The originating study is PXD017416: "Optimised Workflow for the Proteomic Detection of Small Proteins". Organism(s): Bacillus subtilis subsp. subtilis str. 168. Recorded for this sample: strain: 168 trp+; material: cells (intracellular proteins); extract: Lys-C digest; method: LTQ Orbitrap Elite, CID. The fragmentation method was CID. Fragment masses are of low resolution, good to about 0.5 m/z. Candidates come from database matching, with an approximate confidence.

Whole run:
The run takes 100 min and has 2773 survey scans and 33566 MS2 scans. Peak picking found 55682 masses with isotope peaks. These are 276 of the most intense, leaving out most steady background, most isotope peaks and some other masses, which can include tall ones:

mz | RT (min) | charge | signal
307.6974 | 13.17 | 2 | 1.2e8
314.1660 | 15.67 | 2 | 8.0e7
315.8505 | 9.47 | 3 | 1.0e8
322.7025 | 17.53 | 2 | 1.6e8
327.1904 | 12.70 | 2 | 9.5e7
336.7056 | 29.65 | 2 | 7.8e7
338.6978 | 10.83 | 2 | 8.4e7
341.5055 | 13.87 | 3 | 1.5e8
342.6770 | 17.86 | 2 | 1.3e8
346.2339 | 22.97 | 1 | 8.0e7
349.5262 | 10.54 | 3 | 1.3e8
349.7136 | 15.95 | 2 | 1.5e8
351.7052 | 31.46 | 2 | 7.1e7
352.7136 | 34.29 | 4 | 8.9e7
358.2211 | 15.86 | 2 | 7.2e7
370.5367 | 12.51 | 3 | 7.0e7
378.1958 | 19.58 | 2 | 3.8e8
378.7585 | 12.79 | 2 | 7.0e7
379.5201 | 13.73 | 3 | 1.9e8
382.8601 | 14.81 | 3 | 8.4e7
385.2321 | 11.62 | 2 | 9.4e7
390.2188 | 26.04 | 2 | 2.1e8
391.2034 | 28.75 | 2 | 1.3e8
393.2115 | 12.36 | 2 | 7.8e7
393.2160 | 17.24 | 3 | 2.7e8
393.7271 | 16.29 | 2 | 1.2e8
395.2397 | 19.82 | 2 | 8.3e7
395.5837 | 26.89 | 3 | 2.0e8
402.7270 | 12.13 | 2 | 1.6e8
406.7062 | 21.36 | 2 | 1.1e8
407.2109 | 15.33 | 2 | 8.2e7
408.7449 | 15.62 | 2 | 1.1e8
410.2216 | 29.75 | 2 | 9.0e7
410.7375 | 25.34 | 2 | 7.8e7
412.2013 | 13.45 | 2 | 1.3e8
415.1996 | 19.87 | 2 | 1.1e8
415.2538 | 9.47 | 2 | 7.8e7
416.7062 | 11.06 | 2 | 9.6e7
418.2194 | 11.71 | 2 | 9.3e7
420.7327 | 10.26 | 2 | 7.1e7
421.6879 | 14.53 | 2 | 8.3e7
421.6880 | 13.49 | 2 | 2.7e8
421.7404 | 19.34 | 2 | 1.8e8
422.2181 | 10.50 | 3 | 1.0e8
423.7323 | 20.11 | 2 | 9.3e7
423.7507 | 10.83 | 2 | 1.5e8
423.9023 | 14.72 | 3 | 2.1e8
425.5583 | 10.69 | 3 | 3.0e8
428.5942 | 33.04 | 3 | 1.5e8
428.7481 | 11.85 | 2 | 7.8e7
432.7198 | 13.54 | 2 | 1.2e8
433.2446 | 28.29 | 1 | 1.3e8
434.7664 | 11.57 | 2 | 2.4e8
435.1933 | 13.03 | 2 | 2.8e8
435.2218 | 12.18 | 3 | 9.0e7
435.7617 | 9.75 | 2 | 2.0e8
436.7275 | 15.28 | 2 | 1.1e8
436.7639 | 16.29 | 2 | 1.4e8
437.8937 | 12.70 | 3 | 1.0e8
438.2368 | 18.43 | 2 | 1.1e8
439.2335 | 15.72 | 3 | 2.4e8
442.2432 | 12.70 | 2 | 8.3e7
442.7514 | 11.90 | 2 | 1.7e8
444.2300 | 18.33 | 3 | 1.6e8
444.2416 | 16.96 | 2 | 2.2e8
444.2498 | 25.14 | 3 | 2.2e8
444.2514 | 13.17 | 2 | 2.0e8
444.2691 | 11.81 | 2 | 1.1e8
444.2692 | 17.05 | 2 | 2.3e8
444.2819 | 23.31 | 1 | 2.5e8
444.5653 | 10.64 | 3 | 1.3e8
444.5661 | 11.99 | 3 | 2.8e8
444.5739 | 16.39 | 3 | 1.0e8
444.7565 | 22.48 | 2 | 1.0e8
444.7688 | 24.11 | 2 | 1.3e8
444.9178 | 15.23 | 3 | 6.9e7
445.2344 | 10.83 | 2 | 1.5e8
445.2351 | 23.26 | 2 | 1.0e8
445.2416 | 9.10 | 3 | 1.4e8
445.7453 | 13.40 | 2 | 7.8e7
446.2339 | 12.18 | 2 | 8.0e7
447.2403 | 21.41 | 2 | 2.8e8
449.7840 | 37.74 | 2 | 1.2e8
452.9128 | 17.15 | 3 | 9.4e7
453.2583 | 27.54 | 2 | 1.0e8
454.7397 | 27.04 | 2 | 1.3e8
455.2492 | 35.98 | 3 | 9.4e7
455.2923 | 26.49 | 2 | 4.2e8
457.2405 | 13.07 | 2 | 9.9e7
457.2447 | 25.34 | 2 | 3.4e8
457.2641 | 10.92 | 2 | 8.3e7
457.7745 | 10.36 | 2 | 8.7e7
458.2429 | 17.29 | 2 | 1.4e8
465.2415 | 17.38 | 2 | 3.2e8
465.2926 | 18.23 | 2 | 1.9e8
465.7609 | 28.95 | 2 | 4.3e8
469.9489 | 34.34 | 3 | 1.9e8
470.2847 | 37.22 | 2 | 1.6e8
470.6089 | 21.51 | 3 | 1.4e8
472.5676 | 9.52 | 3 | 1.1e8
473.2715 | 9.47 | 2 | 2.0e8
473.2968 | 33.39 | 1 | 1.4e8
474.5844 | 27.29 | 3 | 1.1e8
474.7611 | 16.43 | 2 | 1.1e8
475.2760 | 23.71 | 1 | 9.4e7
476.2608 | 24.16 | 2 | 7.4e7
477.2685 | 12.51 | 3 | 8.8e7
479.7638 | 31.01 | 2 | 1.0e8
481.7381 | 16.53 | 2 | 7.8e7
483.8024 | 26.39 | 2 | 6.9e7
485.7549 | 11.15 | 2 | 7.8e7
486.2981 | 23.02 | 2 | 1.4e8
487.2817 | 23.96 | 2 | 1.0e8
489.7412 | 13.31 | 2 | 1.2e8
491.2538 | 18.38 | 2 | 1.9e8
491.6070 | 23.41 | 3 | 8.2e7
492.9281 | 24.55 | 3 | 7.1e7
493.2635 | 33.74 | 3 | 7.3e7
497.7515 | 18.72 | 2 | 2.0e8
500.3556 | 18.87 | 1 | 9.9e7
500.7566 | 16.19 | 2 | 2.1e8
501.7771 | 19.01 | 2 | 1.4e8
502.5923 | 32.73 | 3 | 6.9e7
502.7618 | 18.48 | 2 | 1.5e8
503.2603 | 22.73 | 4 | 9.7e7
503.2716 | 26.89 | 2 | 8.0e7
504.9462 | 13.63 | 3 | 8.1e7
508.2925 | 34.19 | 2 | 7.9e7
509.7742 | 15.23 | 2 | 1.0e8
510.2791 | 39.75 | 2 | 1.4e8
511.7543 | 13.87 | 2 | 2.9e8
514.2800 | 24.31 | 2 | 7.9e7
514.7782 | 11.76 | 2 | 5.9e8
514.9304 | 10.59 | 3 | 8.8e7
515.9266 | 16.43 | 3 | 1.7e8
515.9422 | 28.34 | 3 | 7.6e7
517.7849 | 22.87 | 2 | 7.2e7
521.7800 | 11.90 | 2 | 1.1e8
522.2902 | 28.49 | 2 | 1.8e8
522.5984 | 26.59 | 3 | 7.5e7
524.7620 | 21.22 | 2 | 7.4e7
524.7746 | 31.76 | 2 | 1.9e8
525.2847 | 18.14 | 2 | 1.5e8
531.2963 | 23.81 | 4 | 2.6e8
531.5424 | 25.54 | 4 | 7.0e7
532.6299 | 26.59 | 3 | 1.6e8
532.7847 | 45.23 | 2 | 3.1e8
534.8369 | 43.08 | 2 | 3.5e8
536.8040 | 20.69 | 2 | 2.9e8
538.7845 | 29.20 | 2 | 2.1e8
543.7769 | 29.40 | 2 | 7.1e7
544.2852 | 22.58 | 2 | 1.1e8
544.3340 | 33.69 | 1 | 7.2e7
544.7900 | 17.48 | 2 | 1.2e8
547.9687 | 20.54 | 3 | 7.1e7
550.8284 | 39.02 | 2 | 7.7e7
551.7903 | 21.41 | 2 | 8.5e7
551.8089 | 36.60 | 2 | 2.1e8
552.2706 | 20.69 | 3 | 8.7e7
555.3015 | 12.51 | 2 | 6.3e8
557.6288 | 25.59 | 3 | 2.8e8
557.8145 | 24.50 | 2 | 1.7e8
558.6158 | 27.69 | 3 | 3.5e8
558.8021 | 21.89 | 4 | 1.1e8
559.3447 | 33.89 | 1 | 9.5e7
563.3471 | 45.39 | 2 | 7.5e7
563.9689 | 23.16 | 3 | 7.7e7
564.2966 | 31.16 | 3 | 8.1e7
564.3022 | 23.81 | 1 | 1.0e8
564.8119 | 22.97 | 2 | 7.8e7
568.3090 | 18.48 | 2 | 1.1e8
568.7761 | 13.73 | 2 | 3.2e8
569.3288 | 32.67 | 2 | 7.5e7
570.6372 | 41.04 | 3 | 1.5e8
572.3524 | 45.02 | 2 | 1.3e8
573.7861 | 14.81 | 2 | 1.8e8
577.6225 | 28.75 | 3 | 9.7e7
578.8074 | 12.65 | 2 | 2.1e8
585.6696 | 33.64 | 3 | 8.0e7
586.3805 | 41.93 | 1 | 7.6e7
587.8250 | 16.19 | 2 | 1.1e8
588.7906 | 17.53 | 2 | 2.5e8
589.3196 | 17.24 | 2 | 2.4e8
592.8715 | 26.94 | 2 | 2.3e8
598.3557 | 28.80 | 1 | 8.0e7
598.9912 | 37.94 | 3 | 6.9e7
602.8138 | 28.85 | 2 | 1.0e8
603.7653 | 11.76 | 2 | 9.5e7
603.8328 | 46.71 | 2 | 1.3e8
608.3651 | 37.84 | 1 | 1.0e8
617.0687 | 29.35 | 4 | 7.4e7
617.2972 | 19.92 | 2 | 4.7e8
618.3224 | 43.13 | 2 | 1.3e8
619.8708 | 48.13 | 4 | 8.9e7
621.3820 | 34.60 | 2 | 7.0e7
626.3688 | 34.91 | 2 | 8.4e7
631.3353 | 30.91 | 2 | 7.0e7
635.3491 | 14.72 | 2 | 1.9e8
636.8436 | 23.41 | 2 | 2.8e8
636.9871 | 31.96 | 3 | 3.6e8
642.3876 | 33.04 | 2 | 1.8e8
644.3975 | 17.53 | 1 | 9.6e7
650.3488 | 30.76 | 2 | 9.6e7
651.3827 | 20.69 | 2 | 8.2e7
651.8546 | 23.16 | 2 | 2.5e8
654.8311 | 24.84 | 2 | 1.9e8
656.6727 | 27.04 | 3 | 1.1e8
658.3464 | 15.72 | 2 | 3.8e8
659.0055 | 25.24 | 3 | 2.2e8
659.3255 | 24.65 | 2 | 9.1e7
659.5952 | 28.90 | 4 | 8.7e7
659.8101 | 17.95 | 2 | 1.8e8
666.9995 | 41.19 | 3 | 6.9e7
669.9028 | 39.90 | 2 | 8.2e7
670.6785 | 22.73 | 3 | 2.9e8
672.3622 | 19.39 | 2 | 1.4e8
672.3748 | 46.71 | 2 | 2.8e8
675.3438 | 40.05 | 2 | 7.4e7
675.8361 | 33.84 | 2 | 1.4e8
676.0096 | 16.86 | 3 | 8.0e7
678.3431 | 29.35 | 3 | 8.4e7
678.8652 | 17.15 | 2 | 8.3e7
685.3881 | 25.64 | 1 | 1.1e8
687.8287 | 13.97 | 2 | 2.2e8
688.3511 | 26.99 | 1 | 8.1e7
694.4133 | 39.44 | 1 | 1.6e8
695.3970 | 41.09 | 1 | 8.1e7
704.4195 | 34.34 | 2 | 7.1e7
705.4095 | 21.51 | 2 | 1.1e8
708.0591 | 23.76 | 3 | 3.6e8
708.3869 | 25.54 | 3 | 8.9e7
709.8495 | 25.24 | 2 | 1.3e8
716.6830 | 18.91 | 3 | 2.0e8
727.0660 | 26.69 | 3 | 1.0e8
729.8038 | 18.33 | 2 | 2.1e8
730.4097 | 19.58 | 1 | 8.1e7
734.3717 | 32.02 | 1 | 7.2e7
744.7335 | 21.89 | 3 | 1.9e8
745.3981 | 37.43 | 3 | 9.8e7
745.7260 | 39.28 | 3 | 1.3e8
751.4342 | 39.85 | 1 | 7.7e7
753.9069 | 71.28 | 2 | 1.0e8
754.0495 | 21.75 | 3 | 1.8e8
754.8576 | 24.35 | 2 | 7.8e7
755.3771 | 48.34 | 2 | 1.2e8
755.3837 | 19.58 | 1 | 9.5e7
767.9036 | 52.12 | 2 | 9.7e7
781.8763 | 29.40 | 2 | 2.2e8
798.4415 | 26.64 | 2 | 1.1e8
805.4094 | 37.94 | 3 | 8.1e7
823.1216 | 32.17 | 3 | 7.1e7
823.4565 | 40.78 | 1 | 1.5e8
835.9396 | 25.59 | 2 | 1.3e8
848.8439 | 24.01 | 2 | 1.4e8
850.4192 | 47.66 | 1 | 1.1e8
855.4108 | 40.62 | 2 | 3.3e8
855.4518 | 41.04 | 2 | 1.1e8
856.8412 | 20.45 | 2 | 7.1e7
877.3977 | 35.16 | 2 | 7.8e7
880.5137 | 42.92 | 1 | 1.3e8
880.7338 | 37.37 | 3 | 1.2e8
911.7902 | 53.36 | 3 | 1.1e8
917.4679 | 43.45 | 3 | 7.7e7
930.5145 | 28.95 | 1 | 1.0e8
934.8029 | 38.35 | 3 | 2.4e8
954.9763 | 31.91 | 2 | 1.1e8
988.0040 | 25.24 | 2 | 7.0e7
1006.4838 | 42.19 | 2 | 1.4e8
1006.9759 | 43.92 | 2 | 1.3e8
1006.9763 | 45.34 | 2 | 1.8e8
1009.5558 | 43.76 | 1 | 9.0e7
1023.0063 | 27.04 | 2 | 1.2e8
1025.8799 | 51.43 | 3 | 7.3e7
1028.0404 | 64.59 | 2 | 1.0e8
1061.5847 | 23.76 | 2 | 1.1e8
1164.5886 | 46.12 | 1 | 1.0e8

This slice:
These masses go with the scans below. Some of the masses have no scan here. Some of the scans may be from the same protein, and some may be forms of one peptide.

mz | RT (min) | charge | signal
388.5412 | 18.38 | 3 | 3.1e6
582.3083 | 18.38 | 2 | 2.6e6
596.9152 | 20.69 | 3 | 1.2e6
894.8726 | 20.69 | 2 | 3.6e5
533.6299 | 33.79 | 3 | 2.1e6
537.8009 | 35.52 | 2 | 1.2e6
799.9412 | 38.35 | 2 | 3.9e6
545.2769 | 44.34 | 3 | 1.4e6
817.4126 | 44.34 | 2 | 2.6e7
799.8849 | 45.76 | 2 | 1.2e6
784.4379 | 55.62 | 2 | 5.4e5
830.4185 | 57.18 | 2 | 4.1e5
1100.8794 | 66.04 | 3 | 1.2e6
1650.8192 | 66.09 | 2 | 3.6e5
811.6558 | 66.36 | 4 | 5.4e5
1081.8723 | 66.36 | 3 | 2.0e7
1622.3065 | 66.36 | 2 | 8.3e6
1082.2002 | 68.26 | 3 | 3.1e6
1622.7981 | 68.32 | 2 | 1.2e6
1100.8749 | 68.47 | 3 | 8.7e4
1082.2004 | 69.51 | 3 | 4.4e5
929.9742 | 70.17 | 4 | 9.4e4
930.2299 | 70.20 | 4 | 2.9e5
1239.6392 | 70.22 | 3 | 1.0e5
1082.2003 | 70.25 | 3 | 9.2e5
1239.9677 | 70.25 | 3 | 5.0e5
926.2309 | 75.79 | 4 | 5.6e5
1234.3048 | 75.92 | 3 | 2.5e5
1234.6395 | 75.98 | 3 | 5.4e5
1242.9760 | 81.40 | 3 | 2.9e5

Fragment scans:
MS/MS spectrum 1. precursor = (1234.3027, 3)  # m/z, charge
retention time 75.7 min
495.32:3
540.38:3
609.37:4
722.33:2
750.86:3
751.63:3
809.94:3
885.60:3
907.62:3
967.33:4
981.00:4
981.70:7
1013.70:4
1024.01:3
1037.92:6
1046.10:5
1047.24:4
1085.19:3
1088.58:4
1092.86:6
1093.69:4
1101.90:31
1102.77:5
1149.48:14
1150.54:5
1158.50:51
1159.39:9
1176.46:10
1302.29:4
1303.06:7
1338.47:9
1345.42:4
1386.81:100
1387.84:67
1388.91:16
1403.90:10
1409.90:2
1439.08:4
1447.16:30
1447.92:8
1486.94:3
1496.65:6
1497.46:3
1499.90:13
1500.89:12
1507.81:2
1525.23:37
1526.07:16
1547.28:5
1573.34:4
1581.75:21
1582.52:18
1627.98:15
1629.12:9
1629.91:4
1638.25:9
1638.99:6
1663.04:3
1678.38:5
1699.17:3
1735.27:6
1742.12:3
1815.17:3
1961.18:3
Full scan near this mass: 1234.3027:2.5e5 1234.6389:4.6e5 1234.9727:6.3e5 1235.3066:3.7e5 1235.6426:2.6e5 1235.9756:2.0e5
Fragment annotation: y4 (495.32); b6 (540.38); y6 (609.37); y7 (722.33); y8 (885.60); b19^2+ (907.62); b20^2+ (981.00); y9 (1013.70); b22^2+ (1101.90); b23-H2O^2+ (1149.48); b23^2+ (1158.50); y10 (1176.46); y23^2+ (1302.29); y12 (1386.81); y12 iso1 (1387.84); y26^2+ (1447.16); y13 (1499.90); y13 iso1 (1500.89); y28^2+ (1525.23); y29^2+ (1581.75); y14 or b17 (1627.98); y30^2+ (1638.25); b20 (1961.18)
Top candidate: LGANAILGVSMAC[+57.0215]ARAAADFLQIPLYQYLGGFNSK
Certainty: 99%

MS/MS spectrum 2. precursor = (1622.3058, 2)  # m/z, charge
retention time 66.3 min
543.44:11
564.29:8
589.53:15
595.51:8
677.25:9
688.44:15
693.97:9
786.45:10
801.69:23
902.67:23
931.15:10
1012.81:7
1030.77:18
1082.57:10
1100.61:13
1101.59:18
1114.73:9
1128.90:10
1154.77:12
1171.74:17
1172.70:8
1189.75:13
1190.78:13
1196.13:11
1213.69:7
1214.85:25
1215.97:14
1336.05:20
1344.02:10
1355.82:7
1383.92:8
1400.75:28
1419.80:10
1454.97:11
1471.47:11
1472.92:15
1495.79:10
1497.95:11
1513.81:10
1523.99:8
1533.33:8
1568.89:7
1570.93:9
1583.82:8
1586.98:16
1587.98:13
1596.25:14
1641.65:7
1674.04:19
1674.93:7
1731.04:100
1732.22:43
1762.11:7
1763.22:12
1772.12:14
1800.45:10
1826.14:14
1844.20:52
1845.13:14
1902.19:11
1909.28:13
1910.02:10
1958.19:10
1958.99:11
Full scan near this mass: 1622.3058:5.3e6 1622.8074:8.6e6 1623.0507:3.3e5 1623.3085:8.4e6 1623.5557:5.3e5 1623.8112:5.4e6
Fragment annotation: y5 (589.53); b7-H2O (595.51); y6 (688.44); y7 (801.69); y8 (902.67); y9-H2O (1012.81); y9 (1030.77); b12-H2O (1100.61); b12-NH3 (1101.59); b13-H2O (1171.74); b13 (1189.75); y11 (1214.85); y11 iso1 (1215.97); y12 (1344.02); b15-NH3 (1383.92); b15 (1400.75); y13-H2O (1454.97); y13 (1472.92); b16-H2O (1495.79); b16 (1513.81); y14-H2O (1568.89); b17 (1570.93); y14 (1586.98); y14 iso1 (1587.98); y15 (1674.04); y15 iso1 (1674.93); y16 (1731.04); y16 iso1 (1732.22); b19 (1772.12); y17-H2O (1826.14); y17 (1844.20); y17 iso1 (1845.13); y18 (1958.19)
Top candidate: GLNTAVGDEGGFAPNLGSNEEALQTIVEAIEK
Certainty: 90%

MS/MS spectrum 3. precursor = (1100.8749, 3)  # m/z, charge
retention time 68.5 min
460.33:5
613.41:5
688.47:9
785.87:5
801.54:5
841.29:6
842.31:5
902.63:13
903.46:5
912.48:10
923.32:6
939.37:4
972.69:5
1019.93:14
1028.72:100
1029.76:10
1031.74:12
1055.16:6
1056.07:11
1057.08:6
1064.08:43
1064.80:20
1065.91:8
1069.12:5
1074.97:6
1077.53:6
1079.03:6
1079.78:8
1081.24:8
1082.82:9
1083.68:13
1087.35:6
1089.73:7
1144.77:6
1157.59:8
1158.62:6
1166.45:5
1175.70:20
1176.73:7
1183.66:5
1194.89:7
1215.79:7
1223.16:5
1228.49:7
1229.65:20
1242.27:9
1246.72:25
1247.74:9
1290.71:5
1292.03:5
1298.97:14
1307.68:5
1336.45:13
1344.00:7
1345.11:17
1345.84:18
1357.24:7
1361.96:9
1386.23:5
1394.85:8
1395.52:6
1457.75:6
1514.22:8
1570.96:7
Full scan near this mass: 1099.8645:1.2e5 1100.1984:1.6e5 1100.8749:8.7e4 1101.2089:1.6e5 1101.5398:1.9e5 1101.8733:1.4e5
Fragment annotation: y4 (460.33); b6 (613.41); y6 (688.47); y7 (801.54); y8 (902.63); y8 iso1 (903.46); b22^2+ (1079.78); b12 (1175.70); b12 iso1 (1176.73); b13-NH3 (1229.65); b13 (1246.72); b13 iso1 (1247.74); y12 (1344.00); y26^2+ (1345.11); b15 (1457.75); b16 (1570.96)
Top candidate: [+57.0215]-GLNTAVGDEGGFAPNLGSNEEALQTIVEAIEK
Certainty: 35%

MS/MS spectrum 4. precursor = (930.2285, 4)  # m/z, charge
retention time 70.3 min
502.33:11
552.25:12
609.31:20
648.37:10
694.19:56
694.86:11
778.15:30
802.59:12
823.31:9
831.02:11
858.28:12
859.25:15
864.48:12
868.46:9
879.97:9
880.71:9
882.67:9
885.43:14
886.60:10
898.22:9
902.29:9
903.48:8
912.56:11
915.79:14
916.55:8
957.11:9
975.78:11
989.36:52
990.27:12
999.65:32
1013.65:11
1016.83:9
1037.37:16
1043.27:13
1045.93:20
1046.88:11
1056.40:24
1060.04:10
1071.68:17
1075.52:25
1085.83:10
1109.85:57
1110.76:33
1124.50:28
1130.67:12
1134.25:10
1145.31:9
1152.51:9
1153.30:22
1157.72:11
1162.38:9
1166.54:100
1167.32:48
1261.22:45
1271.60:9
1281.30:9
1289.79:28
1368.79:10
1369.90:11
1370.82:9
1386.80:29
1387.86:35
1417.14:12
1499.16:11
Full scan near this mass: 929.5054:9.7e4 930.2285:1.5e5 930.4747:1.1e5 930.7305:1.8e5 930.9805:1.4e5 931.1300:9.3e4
Fragment annotation: y5 (552.25); y6 (609.31); y12^2+ (694.19); b17^2+ (823.31); y8-NH3 or y23^3+ (868.46); y8 (885.43); b20^2+ (989.36); y9 (1013.65); b21^2+ (1045.93); b22^2+ (1109.85); b23-H2O^2+ (1157.72); b23^2+ (1166.54); b25^2+ or y11-H2O (1271.60); y11 (1289.79); y12-H2O (1368.79); y12 (1386.80); b27^2+ (1417.14); b28^2+ (1499.16)
Top candidate: LGAN[+0.9840]AILGVSM[+15.9949]AC[+57.0215]ARAAADFLQIPLYQYLGGFNSK
Certainty: 40%
Other candidates: LGANAILGVSM[+15.9949]AC[+57.0215]AR[+0.9840]AAADFLQIPLYQYLGGFNSK (35%); LGANAILGVSM[+15.9949]AC[+57.0215]ARAAADFLQIPLYQYLGGFNSK as its M+1 isotope (5%)

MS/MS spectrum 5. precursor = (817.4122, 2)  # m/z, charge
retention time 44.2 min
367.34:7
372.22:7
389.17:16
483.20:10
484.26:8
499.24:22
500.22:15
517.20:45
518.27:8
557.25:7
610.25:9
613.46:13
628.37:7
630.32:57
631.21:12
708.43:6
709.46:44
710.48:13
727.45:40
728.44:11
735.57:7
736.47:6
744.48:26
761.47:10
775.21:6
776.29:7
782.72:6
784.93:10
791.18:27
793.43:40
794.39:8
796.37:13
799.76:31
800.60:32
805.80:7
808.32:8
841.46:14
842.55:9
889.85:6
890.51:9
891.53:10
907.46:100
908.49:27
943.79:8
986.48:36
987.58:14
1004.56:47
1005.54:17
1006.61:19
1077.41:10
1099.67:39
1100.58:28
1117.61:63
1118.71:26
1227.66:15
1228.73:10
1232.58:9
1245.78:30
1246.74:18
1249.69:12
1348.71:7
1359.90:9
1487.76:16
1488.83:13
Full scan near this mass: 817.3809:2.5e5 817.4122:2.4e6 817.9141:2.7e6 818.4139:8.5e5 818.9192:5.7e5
Fragment annotation: b4-H2O (367.34); y3-NH3 (372.22); y3 (389.17); y4-H2O (499.24); y4 (517.20); y4 iso1 (518.27); b6 (557.25); b7-H2O (610.25); b7 (628.37); y5 (630.32); y5 iso1 (631.21); b8-H2O (709.46); b8-H2O iso1 (710.48); b8 (727.45); b8 iso1 (728.44); y6-NH3 (776.29); y6 (793.43); y6 iso1 (794.39); precursor-H2O^2+ (808.32); b9 (841.46); b9 iso1 (842.55); y7-NH3 (890.51); y7 (907.46); y7 iso1 (908.49); b10-H2O (986.48); b10-H2O iso1 (987.58); b10 (1004.56); b10 iso1 (1005.54); y8 (1006.61); b11-H2O (1099.67); b11 (1117.61); b11 iso1 (1118.71); b12-H2O (1227.66); b12-H2O iso1 (1228.73); y11-NH3 (1232.58); b12 (1245.78); b12 iso1 (1246.74); y11 (1249.69); y12 (1348.71); b14 (1487.76); b14 iso1 (1488.83)
Top candidate: IATVGDAVNYIQNQQ
Certainty: 99%

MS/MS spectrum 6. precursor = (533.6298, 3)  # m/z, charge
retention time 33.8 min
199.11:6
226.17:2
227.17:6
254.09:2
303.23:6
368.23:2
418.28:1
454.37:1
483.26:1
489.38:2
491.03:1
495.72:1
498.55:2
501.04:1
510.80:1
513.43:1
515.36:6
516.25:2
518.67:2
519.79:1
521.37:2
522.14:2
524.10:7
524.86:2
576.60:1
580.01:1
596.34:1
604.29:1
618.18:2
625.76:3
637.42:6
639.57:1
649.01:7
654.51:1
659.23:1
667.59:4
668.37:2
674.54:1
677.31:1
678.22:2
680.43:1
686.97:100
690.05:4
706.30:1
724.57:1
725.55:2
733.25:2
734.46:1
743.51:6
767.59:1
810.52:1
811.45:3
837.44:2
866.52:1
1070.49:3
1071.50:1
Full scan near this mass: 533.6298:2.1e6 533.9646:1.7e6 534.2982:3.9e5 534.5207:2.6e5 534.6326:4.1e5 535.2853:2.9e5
Fragment annotation: a2 (199.11); b2 (227.17); y5 (618.18); y11^2+ (637.42); y12^2+ (686.97); y6 (733.25); y13^2+ (743.51)
Top candidate: IIVDRLGVDEAD[+57.0215]VK
Certainty: 50%
Other candidates: IIVDRLGVDEADVK[+57.0215] (10%)

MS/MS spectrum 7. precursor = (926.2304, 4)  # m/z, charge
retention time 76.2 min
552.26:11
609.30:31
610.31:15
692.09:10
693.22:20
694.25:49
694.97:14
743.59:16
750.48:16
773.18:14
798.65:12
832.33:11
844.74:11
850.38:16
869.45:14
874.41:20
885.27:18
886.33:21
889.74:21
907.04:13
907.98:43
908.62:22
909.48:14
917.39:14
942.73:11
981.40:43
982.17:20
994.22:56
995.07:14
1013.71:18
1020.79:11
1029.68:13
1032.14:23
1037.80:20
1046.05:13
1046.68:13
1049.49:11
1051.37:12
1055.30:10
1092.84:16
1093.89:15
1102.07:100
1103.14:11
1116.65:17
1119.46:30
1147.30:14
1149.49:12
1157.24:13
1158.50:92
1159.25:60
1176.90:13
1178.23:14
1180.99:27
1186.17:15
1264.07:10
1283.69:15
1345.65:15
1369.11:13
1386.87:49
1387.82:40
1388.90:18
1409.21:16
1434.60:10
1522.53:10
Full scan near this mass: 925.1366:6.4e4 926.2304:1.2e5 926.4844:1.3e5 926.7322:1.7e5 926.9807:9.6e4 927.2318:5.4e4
Against scan 1, this peptide measures about 1.01 Da heavier. Recurring here: scan 1's b19^2+, b20^2+, b22^2+, b23^2+, y6, y9 and y12.
Fragment annotation: y5 (552.26); y6 (609.30); y6 iso1 (610.31); y12^2+ (694.25); y13^2+ (750.48); b18^2+ (850.38); b19^2+ (907.98); b20^2+ (981.40); y9 (1013.71); y18^2+ (1037.80); b22^2+ (1102.07); y31^3+ (1116.65); b23^2+ (1158.50); y33^3+ or y21-H2O^2+ (1178.23); b25^2+ (1264.07); b26^2+ (1345.65); y12 (1386.87); y12 iso1 (1387.82); b27^2+ (1409.21)
Top candidate: LGANAILGVSMAC[+57.0215]AR[+0.9840]AAADFLQIPLYQYLGGFNSK
Certainty: 60%
Other candidates: LGAN[+0.9840]AILGVSMAC[+57.0215]ARAAADFLQIPLYQYLGGFNSK (20%)

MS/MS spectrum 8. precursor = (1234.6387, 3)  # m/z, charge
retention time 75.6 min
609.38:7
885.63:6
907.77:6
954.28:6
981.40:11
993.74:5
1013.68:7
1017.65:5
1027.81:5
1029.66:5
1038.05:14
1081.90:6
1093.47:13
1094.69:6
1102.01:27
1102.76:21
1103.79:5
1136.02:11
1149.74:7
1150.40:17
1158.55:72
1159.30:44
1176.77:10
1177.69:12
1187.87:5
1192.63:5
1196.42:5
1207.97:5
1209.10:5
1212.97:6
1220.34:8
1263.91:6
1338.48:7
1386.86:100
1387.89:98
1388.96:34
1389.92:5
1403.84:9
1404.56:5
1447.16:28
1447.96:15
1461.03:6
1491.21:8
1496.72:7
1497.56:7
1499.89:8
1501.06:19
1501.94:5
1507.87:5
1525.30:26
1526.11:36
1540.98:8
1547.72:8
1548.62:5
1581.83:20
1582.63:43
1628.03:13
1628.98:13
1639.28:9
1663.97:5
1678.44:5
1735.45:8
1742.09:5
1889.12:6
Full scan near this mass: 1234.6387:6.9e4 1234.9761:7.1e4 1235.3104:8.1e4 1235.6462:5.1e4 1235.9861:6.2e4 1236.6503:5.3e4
Relative to scan 1, the neutral mass is about 1.01 Da heavier. Shared peaks include that scan's y8, y9, y10, y12, y13, y26^2+, y28^2+ and y29^2+.
Fragment annotation: y6 (609.38); y8 (885.63); b19^2+ (907.77); b20^2+ (981.40); y17-H2O^2+ (993.74); y9 (1013.68); b11 (1027.81); b22-H2O^2+ (1093.47); b22^2+ (1102.01); b23-H2O^2+ (1149.74); b23^2+ (1158.55); y10 (1176.77); b25^2+ (1263.91); y24^2+ (1338.48); y12 (1386.86); y12 iso1 (1387.89); y25^2+ (1403.84); y26^2+ (1447.16); b28^2+ (1491.21); y13 (1499.89); y28^2+ (1525.30); b29^2+ (1547.72); y29^2+ (1581.83); b17 (1628.03); y15 (1742.09); y16 (1889.12)
Top candidate: LGANAILGVSMAC[+57.0215]ARAAADFLQ[+0.9840]IPLYQYLGGFNSK
Certainty: 70%

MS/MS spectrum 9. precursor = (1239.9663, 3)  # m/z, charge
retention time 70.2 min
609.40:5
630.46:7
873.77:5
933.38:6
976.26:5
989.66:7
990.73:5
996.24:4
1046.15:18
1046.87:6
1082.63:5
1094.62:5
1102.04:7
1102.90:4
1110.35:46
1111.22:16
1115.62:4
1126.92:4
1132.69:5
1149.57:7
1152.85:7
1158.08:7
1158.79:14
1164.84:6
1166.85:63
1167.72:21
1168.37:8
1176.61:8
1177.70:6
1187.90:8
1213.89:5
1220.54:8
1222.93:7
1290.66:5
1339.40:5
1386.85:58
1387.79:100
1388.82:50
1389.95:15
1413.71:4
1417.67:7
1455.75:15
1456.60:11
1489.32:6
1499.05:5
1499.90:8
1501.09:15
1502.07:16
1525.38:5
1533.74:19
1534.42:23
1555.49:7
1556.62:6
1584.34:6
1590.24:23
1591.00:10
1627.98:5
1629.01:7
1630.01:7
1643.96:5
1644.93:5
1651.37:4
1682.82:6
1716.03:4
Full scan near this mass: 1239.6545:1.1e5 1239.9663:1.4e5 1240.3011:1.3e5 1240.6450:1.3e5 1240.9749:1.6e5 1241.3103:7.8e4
Fragment annotation: y6 (609.40); b20^2+ (989.66); b21^2+ (1046.15); b22^2+ (1110.35); b12 (1115.62); b23^2+ (1166.85); y10 (1176.61); y10 iso1 (1177.70); y12 (1386.85); b28^2+ (1499.05); y13 (1499.90); b29^2+ (1555.49); y14 (1627.98); b18 (1716.03)
Top candidate: LGAN[+0.9840]AILGVSM[+15.9949]AC[+57.0215]ARAAADFLQIPLYQYLGGFNSK
Certainty: 20%
Other candidates: LGANAILGVSM[+15.9949]AC[+57.0215]AR[+0.9840]AAADFLQIPLYQYLGGFNSK (20%); LGANAILGVSM[+15.9949]AC[+57.0215]ARAAADFLQ[+0.9840]IPLYQYLGGFNSK (5%)

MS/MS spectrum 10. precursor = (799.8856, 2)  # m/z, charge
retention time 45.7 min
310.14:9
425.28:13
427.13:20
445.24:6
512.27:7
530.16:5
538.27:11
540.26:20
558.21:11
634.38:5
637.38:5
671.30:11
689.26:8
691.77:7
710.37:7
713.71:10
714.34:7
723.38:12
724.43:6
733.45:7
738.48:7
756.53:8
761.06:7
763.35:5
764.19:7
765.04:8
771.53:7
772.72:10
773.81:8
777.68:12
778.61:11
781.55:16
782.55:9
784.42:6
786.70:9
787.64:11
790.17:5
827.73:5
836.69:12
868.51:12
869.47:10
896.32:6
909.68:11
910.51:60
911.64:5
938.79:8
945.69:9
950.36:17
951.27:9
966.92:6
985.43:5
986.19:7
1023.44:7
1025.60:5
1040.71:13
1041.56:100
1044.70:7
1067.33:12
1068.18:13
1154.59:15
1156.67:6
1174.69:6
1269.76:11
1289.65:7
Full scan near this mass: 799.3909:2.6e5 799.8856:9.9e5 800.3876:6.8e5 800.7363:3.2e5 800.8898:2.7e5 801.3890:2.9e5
Fragment annotation: y2 (310.14); y3 (425.28); b4 (445.24); y9-H2O^2+ (512.27); y4 (538.27); b5-H2O (540.26); b5 (558.21); y5 (637.38); b6-H2O (671.30); b6 (689.26); y6 (738.48); y8 (910.51); y8 iso1 (911.64); y9-H2O (1023.44); y9 (1041.56); y10 (1154.59); b11-H2O (1156.67); b11 (1174.69); y11 (1269.76); b12 (1289.65)
Top candidate: ESLDIMN[+0.9840]GTVIDYK
Certainty: 98%

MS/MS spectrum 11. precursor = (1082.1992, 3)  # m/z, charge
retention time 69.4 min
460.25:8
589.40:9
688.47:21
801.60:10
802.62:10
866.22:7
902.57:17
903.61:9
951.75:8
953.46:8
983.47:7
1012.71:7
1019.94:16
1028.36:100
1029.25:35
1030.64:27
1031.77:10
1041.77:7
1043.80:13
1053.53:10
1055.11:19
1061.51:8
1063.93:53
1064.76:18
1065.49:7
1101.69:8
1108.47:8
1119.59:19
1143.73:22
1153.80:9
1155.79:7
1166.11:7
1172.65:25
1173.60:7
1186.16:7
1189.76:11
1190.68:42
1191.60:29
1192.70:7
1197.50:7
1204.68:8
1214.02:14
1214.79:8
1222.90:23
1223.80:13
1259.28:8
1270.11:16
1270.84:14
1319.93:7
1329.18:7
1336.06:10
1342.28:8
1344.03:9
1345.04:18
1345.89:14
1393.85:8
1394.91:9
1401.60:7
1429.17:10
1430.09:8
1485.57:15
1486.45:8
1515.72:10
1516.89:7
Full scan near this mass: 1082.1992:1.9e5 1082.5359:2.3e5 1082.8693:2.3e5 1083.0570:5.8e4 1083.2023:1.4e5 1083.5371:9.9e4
Fragment annotation: y4 (460.25); y5 (589.40); y6 (688.47); y7 (801.60); y16^2+ (866.22); y8 (902.57); y8 iso1 (903.61); b20^2+ (951.75); b11-H2O (953.46); y9-H2O (1012.71); y19^2+ (1028.36); y9 (1030.64); y9 iso1 (1031.77); y20-H2O^2+ (1055.11); y20^2+ (1063.93); y10 (1143.73); y22^2+ (1166.11); y11 (1214.79); b25^2+ (1222.90); y24^2+ (1259.28); b26-H2O^2+ (1270.11); b27-H2O^2+ (1319.93); y27^2+ (1394.91); b15 (1401.60); b30^2+ (1485.57)
Top candidate: GLNTAVGDEGGFAPN[+0.9840]LGSNEEALQTIVEAIEK
Certainty: 35%
Other candidates: GLN[+0.9840]TAVGDEGGFAPNLGSNEEALQTIVEAIEK (10%); GLNTAVGDEGGFAPNLGSN[+0.9840]EEALQTIVEAIEK (10%)

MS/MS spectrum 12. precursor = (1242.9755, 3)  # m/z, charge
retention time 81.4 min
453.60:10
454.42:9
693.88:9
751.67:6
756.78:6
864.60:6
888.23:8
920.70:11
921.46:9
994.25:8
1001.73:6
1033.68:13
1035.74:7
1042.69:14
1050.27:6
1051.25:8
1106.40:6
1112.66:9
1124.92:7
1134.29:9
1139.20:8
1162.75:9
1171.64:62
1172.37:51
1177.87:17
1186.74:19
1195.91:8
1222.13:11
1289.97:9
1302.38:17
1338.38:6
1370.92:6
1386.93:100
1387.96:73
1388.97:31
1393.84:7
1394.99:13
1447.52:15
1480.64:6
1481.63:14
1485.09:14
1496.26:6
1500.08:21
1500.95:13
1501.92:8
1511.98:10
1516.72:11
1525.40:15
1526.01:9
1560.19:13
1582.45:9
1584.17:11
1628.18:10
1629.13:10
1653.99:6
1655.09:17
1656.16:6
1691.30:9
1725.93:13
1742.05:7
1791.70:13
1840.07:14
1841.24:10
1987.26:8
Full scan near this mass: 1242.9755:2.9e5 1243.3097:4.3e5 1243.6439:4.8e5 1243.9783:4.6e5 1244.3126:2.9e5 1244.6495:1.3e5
Fragment annotation: b5 (453.60); b15^2+ (756.78); b19^2+ (920.70); b20^2+ (994.25); b11-H2O (1035.74); b12 (1124.92); y33^3+ or y21-H2O^2+ (1177.87); y21^2+ (1186.74); y22^2+ (1222.13); y11 (1289.97); y23^2+ (1302.38); y12 (1386.93); y12 iso1 (1387.96); y27^2+ (1496.26); y13 (1500.08); y13 iso1 (1500.95); b15 (1511.98); b29^2+ (1560.19); y14 (1628.18); y14 iso1 (1629.13); b17 (1653.99); b19 (1840.07); b19 iso1 (1841.24); b20 (1987.26)
Top candidate: [+26.0157]-LGANAILGVSMAC[+57.0215]ARAAADFLQIPLYQYLGGFNSK
Certainty: 30%

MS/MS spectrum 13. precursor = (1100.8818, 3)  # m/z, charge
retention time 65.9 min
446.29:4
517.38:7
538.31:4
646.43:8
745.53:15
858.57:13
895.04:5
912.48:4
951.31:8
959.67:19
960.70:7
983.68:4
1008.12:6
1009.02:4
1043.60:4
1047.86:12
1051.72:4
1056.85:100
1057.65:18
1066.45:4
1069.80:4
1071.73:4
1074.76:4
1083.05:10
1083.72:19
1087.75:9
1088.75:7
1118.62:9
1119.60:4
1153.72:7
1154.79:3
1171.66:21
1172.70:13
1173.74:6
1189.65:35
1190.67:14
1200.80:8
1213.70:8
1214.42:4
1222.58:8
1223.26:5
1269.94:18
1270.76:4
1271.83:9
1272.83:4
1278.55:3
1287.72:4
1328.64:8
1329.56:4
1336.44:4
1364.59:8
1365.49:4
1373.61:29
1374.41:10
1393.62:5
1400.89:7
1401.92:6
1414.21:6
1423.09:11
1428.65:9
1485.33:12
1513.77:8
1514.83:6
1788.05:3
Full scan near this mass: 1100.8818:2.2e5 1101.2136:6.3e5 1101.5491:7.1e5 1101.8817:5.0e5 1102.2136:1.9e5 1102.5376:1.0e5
Relative to scan 2, this peptide measures about 57.03 Da heavier. The peaks in common include that scan's b13 and b16. Shifted by that mass: scan 2's y5 to 646.43, y6 to 745.53, y7 to 858.57, y8 to 959.67, y9 to 1087.75.
Fragment annotation: y3 (446.29); y4 (517.38); b6-H2O (538.31); y5 (646.43); y6 (745.53); y7 (858.57); y17^2+ or b20^2+ (951.31); y8 (959.67); y8 iso1 (960.70); y18^2+ (1008.12); y19-H2O^2+ (1047.86); y19^2+ (1056.85); y9 (1087.75); y9 iso1 (1088.75); b12 (1118.62); b12 iso1 (1119.60); b13-H2O or b24^2+ (1171.66); b13 (1189.65); b13 iso1 (1190.67); y10 (1200.80); b26-H2O^2+ (1269.94); y11 (1271.83); y11 iso1 (1272.83); y26^2+ (1373.61); y12 (1400.89); y12 iso1 (1401.92); y27^2+ (1423.09); b29^2+ (1428.65); b16 (1513.77); b16 iso1 (1514.83); y16 (1788.05)
Top candidate: GLNTAVGDEGGFAPNLGSNEEALQTIVEAIE[+57.0215]K
Certainty: 65%

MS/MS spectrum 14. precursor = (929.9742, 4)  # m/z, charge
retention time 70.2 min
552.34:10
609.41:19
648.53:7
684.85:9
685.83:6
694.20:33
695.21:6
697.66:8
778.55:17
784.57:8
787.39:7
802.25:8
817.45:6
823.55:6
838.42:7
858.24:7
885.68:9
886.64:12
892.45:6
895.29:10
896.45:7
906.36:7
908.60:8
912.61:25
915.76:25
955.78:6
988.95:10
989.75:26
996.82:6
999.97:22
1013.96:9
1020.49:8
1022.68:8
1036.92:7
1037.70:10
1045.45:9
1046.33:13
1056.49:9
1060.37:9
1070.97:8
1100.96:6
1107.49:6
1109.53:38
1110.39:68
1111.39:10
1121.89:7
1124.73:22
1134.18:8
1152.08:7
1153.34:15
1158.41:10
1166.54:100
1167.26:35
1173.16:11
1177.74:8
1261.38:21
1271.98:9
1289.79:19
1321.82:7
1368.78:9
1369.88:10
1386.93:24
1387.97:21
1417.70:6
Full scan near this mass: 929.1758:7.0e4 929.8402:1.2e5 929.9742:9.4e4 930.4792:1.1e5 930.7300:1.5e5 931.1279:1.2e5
Against scan 1, this peptide measures about 15.98 Da heavier. Shared peaks include that scan's y6, y8 and y12. Shifted by that mass, divided by the ion's charge: scan 1's b19^2+ to 915.76, b20^2+ to 988.95, b22^2+ to 1109.53, b23^2+ to 1166.54.
Fragment annotation: y5 (552.34); y6 (609.41); y12^2+ (694.20); b18^2+ (858.24); y8 (885.68); y24^3+ (892.45); b19^2+ (915.76); b20^2+ (988.95); y18^2+ (1037.70); b22^2+ (1109.53); b23^2+ (1166.54); y11 (1289.79); y12-H2O (1368.78); y12 (1386.93); y12 iso1 (1387.97)
Top candidate: LGANAILGVSM[+15.9949]AC[+57.0215]ARAAADFLQIPLYQYLGGFNSK
Certainty: 90%

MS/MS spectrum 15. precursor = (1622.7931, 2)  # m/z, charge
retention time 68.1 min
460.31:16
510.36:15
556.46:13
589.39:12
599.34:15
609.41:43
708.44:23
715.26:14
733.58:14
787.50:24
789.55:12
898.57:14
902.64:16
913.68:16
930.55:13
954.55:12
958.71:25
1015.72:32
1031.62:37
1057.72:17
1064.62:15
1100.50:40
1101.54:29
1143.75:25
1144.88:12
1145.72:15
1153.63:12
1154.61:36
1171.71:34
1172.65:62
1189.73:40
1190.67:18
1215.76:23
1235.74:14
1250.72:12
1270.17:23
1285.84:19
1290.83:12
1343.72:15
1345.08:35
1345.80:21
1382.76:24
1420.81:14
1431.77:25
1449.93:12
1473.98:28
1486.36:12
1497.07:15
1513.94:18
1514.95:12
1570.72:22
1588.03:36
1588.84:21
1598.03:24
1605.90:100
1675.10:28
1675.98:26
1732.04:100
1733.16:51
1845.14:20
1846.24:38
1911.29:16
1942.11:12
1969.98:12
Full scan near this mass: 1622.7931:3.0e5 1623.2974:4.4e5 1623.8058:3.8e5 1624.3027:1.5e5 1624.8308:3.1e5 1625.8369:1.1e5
Compared with scan 2, the neutral mass is about 0.97 Da heavier. The peaks in common include scan 2's b13, b16, y5 and y8.
Fragment annotation: y4 (460.31); b6 (556.46); y5 (589.39); y8 (902.64); b11-NH3 (954.55); y9 (1031.62); b12-H2O (1100.50); b13-H2O (1171.71); b13-NH3 (1172.65); b13 (1189.73); b13 iso1 (1190.67); y11 (1215.76); y12 (1345.08); b15-H2O (1382.76); y13 (1473.98); b16 (1513.94); b16 iso1 (1514.95); y14 (1588.03); y14 iso1 (1588.84); y15 (1675.10); y15 iso1 (1675.98); y16 (1732.04); y16 iso1 (1733.16); y17 (1845.14); y18-NH3 (1942.11)
Top candidate: GLNTAVGDEGGFAPNLGSNEEALQ[+0.9840]TIVEAIEK
Certainty: 85%

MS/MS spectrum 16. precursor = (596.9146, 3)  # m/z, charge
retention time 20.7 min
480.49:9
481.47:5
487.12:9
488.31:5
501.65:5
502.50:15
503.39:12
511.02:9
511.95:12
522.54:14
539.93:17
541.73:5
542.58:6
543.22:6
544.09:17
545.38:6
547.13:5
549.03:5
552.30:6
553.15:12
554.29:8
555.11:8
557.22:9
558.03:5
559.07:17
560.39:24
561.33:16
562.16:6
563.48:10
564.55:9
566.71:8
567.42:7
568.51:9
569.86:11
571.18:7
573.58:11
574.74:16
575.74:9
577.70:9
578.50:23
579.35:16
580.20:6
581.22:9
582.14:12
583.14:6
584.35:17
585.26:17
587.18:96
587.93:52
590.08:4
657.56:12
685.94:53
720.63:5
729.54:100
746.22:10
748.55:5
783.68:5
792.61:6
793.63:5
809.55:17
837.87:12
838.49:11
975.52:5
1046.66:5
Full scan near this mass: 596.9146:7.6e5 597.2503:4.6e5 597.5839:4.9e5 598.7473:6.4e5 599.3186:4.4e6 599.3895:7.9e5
Fragment annotation: b11^2+ (522.54); y9^2+ (557.22); b7-H2O (571.18); y11^2+ (657.56); y12^2+ (685.94); y13^2+ (729.54); y6 (746.22); y14^2+ (809.55); y15^2+ (837.87)
Top candidate: GGGC[+57.0215]SGLSYGM[+15.9949]GFEHEK
Certainty: 99%

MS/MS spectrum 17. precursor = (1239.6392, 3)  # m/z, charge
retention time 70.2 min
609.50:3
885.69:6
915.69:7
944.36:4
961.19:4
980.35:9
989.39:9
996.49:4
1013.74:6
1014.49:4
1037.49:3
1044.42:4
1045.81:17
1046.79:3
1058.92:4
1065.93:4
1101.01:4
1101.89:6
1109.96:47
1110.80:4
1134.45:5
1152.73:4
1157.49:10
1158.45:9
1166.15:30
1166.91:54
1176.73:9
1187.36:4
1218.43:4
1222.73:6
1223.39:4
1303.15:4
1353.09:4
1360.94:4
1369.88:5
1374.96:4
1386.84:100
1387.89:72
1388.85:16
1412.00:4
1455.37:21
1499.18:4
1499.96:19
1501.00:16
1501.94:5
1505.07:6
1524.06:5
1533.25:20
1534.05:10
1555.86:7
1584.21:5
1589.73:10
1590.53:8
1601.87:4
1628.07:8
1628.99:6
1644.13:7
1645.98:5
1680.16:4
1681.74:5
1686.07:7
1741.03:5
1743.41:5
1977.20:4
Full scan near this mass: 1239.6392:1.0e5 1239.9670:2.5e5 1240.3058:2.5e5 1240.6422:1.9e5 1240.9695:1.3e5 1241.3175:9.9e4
Same neutral mass as scan 14, at another charge and at about the same time. Shared peaks include that scan's b19^2+, b20^2+, b22^2+, b23^2+, y6, y8 and y12.
Fragment annotation: y6 (609.50); y8 (885.69); b19^2+ (915.69); b20-H2O^2+ (980.35); b20^2+ (989.39); y9 (1013.74); b21^2+ (1045.81); b22^2+ (1109.96); b23-H2O^2+ (1157.49); b23^2+ (1166.15); y10 (1176.73); b26^2+ (1353.09); y12-NH3 (1369.88); y12 (1386.84); y12 iso1 (1387.89); y13 (1499.96); y13 iso1 (1501.00); b15 (1501.94); y28-H2O^2+ (1524.06); y28^2+ (1533.25); b16-NH3 (1555.86); y29^2+ (1589.73); y14 (1628.07); y14 iso1 (1628.99); b17 (1644.13); y30^2+ (1645.98); y31^2+ (1681.74); y15 (1741.03); b20 (1977.20)
Top candidate: LGANAILGVSM[+15.9949]AC[+57.0215]ARAAADFLQIPLYQYLGGFNSK
Certainty: 90%

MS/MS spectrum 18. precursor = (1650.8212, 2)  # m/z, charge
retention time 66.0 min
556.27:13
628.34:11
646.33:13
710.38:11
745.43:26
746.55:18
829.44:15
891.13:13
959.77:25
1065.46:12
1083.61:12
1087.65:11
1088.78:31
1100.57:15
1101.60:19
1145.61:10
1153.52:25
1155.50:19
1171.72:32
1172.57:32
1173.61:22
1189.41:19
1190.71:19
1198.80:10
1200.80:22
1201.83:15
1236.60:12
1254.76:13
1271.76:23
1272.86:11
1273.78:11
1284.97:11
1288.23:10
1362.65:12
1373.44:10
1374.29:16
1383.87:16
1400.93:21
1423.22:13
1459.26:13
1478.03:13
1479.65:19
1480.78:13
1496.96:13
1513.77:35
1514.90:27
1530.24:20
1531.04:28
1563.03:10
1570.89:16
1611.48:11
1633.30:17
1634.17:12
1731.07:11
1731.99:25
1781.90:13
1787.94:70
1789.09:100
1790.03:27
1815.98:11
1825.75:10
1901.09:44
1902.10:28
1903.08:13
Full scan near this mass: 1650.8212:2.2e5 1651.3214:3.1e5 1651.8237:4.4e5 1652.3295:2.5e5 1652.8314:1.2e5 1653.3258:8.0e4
Fragment annotation: b6 (556.27); y5-H2O (628.34); y5 (646.33); b8-H2O (710.38); y6 (745.43); a9 (829.44); y8 (959.77); y9 (1087.65); b12-H2O (1100.57); b12-NH3 (1101.60); b13-H2O (1171.72); b13-NH3 (1172.57); b13-NH3 iso1 (1173.61); b13 (1189.41); y10 (1200.80); y10 iso1 (1201.83); y11-NH3 (1254.76); y11 (1271.76); y11 iso1 (1272.86); y26^2+ (1373.44); y12-NH3 or b15-NH3 (1383.87); y12 (1400.93); b16 (1513.77); b16 iso1 (1514.90); b17 (1570.89); y15 (1731.07); y16 (1787.94); y17 (1901.09); y17 iso1 (1902.10)
Top candidate: GLNTAVGDEGGFAPNLGSNEEALQTIVE[+57.0215]AIEK
Certainty: 20%
Other candidates: GLNTAVGDEGGFAPNLGSNEEALQTIVEAIE[+57.0215]K (20%)

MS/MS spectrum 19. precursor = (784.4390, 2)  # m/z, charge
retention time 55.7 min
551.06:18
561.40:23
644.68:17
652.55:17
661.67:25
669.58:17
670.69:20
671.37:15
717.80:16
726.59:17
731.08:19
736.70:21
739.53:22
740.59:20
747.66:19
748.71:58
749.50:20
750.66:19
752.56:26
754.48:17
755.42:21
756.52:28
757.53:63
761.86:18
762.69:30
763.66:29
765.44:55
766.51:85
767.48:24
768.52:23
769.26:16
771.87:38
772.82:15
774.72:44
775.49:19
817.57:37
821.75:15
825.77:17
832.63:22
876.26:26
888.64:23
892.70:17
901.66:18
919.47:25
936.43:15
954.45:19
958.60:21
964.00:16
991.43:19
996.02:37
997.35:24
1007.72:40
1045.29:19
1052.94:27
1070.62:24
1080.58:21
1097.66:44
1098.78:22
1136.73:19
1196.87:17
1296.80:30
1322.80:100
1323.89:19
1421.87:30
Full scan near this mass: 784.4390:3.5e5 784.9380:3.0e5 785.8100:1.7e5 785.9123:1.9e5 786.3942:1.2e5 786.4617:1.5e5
Fragment annotation: nothing assigned
Top candidate: none found

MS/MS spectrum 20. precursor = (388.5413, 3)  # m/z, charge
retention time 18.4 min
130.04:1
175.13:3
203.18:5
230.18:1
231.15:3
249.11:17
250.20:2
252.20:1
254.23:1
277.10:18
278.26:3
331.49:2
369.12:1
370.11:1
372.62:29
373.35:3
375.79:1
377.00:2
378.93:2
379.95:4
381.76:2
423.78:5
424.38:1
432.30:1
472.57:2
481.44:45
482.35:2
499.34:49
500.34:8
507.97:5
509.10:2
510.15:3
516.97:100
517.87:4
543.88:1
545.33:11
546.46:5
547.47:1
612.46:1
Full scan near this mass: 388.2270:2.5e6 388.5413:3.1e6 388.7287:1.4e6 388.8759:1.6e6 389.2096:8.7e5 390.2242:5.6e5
Fragment annotation: a2 (175.13); b2 (203.18); y2-NH3 (231.15); y6^3+ (249.11); y7-H2O^3+ (277.10); y6^2+ (373.35); y7^2+ (423.78); y8^2+ (481.44); y9-H2O^2+ (507.97); y9^2+ (516.97)
Top candidate: MADTLERVTK
Certainty: 99%

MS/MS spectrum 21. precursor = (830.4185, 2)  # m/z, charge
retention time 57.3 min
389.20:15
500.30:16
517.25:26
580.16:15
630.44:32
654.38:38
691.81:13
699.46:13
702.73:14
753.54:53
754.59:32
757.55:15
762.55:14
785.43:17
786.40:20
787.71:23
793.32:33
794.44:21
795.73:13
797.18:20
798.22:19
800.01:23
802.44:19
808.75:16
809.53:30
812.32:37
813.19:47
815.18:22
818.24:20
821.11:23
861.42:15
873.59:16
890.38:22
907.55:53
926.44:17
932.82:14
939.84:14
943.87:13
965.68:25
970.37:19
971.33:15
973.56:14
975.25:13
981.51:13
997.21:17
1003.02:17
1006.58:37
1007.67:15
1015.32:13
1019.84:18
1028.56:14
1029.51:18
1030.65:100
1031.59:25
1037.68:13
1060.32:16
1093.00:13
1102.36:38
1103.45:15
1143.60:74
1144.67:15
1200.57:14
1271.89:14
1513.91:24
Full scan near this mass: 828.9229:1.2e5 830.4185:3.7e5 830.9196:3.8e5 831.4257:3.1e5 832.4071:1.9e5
Against scan 5, this peptide measures about 26.01 Da heavier. The peaks in common include scan 5's y3, y4, y5, y6, y7 and y8. Moved by the same mass: scan 5's b7 to 654.38, b8 to 753.54, b10 to 1030.65, b11 to 1143.60, b12 to 1271.89.
Fragment annotation: y3 (389.20); y4-NH3 (500.30); y4 (517.25); y5 (630.44); b7 (654.38); b8 (753.54); b8 iso1 (754.59); y6 (793.32); y6 iso1 (794.44); y7 (907.55); y8 (1006.58); y8 iso1 (1007.67); b10 (1030.65); b10 iso1 (1031.59); b11 (1143.60); b11 iso1 (1144.67); b12 (1271.89); b14 (1513.91)
Top candidate: [+26.0157]-IATVGDAVNYIQNQQ
Certainty: 85%

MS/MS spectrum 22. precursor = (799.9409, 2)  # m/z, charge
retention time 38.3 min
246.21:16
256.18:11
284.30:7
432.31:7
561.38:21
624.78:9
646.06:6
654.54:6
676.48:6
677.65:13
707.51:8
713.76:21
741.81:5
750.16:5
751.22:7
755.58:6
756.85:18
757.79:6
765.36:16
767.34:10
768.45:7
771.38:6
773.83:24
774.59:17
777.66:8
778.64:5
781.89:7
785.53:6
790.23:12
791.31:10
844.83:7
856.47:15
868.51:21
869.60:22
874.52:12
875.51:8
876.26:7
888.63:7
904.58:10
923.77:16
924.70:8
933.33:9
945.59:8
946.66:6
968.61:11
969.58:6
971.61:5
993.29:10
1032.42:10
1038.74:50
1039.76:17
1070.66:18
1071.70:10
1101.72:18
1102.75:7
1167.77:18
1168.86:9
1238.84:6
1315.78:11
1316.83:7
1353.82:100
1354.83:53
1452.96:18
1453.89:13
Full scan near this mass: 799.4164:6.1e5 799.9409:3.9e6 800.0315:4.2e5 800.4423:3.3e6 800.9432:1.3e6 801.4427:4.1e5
Fragment annotation: y2 (246.21); a2 (256.18); b2 (284.30); y4 (432.31); y5 (561.38); b5 (654.54); y6 (676.48); b12^2+ (677.65); b8 (923.77); b8 iso1 (924.70); y9 (945.59); y9 iso1 (946.66); b9 (1038.74); b9 iso1 (1039.76); y10 (1101.72); y10 iso1 (1102.75); b10 (1167.77); b10 iso1 (1168.86); b11 (1238.84); y12 (1315.78); y12 iso1 (1316.83); b12 (1353.82); b12 iso1 (1354.83); b13 (1452.96); b13 iso1 (1453.89)
Top candidate: [+57.0215]-IIVDRLGVDEADVK
Certainty: 65%

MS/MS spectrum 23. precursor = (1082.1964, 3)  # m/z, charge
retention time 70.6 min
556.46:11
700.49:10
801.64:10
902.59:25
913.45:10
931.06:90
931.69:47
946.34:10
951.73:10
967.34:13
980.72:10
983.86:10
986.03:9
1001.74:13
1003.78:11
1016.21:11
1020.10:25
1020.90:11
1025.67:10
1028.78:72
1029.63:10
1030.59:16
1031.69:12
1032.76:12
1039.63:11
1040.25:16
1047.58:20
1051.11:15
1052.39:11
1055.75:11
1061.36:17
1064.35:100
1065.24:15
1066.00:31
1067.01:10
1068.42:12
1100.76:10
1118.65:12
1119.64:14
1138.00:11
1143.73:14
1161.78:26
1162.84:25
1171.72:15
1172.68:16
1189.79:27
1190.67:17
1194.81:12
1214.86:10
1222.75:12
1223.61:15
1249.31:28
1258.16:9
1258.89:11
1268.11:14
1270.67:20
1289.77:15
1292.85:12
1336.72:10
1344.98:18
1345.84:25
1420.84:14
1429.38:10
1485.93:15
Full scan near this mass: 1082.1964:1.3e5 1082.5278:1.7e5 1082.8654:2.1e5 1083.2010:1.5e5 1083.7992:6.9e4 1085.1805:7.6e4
Fragment annotation: b6 (556.46); y7 (801.64); y8 (902.59); b20^2+ (951.73); b21^2+ (1016.21); y19^2+ (1028.78); y9 (1030.59); y9 iso1 (1031.69); y20^2+ (1064.35); b12 (1118.65); y21^2+ (1138.00); y10 (1143.73); b13 (1189.79); b13 iso1 (1190.67); y23^2+ (1194.81); y11 (1214.86); b25^2+ (1222.75)
Top candidate: GLNTAVGDEGGFAPNLGSN[+0.9840]EEALQTIVEAIEK
Certainty: 45%
Other candidates: GLNTAVGDEGGFAPN[+0.9840]LGSNEEALQTIVEAIEK (35%)

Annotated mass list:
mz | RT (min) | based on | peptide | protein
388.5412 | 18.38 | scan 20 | MADTLERVTK | acpA
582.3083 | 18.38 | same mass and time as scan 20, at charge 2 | MADTLERVTK | acpA
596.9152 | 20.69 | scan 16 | GGGC[+57.0215]SGLSYGM[+15.9949]GFEHEK | sufA
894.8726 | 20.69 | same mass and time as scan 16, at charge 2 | GGGC[+57.0215]SGLSYGM[+15.9949]GFEHEK | sufA
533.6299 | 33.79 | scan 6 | IIVDRLGVDEAD[+57.0215]VK (only a guess) | acpA, if the peptide is right
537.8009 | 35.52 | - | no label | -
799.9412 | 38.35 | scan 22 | [+57.0215]-IIVDRLGVDEADVK (uncertain) | acpA, if the peptide is right
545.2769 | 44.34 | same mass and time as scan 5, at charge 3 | IATVGDAVNYIQNQQ | acpA
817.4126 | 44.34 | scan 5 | IATVGDAVNYIQNQQ | acpA
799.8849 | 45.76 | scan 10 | ESLDIMN[+0.9840]GTVIDYK | sufA
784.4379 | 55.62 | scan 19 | no label | -
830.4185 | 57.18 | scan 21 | [+26.0157]-IATVGDAVNYIQNQQ | acpA
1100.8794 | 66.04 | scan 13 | GLNTAVGDEGGFAPNLGSNEEALQTIVEAIE[+57.0215]K (uncertain) | eno, if the peptide is right
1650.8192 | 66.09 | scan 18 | GLNTAVGDEGGFAPNLGSNEEALQTIVE[+57.0215]AIEK (only a guess) | eno, if the peptide is right
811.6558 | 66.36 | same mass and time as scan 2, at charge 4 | GLNTAVGDEGGFAPNLGSNEEALQTIVEAIEK | eno
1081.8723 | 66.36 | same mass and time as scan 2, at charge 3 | GLNTAVGDEGGFAPNLGSNEEALQTIVEAIEK | eno
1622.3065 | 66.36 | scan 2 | GLNTAVGDEGGFAPNLGSNEEALQTIVEAIEK | eno
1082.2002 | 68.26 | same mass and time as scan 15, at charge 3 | GLNTAVGDEGGFAPNLGSNEEALQ[+0.9840]TIVEAIEK | eno
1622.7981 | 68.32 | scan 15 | GLNTAVGDEGGFAPNLGSNEEALQ[+0.9840]TIVEAIEK | eno
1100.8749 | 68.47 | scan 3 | [+57.0215]-GLNTAVGDEGGFAPNLGSNEEALQTIVEAIEK (only a guess) | eno, if the peptide is right
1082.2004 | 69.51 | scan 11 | GLNTAVGDEGGFAPN[+0.9840]LGSNEEALQTIVEAIEK (only a guess) | eno, if the peptide is right
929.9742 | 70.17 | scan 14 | LGANAILGVSM[+15.9949]AC[+57.0215]ARAAADFLQIPLYQYLGGFNSK | eno
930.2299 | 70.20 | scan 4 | LGAN[+0.9840]AILGVSM[+15.9949]AC[+57.0215]ARAAADFLQIPLYQYLGGFNSK (modification uncertain) | eno
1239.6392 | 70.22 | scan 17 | LGANAILGVSM[+15.9949]AC[+57.0215]ARAAADFLQIPLYQYLGGFNSK | eno
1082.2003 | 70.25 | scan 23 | GLNTAVGDEGGFAPNLGSN[+0.9840]EEALQTIVEAIEK (site uncertain) | eno
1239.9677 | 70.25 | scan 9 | LGAN[+0.9840]AILGVSM[+15.9949]AC[+57.0215]ARAAADFLQIPLYQYLGGFNSK (only a guess) | eno, if the peptide is right
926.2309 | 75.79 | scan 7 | LGANAILGVSMAC[+57.0215]AR[+0.9840]AAADFLQIPLYQYLGGFNSK (uncertain) | eno, if the peptide is right
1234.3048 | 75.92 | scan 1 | LGANAILGVSMAC[+57.0215]ARAAADFLQIPLYQYLGGFNSK | eno
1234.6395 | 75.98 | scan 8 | LGANAILGVSMAC[+57.0215]ARAAADFLQ[+0.9840]IPLYQYLGGFNSK (uncertain) | eno, if the peptide is right
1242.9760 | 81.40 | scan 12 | [+26.0157]-LGANAILGVSMAC[+57.0215]ARAAADFLQIPLYQYLGGFNSK (only a guess) | eno, if the peptide is right

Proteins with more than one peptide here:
- Scans 1, 2, 4, 14, 15, 17 and 23: 2 peptides of Enolase (eno, P37869). These scans cover residues 106-140 and 197-228 of its 430 residues. Scans 3, 7, 8, 9, 11, 12, 13 and 18 may belong here too.
- Scans 5, 20 and 21: 2 peptides of Acyl carrier protein (acpA, P80643). These scans cover residues 1-10 and 63-77 of its 77 residues. Scans 6 and 22 may belong here too.
- Scans 10 and 16: 2 peptides of Uncharacterized protein SufA (sufA, O32113). These scans cover residues 35-51 and 70-83 of its 120 residues.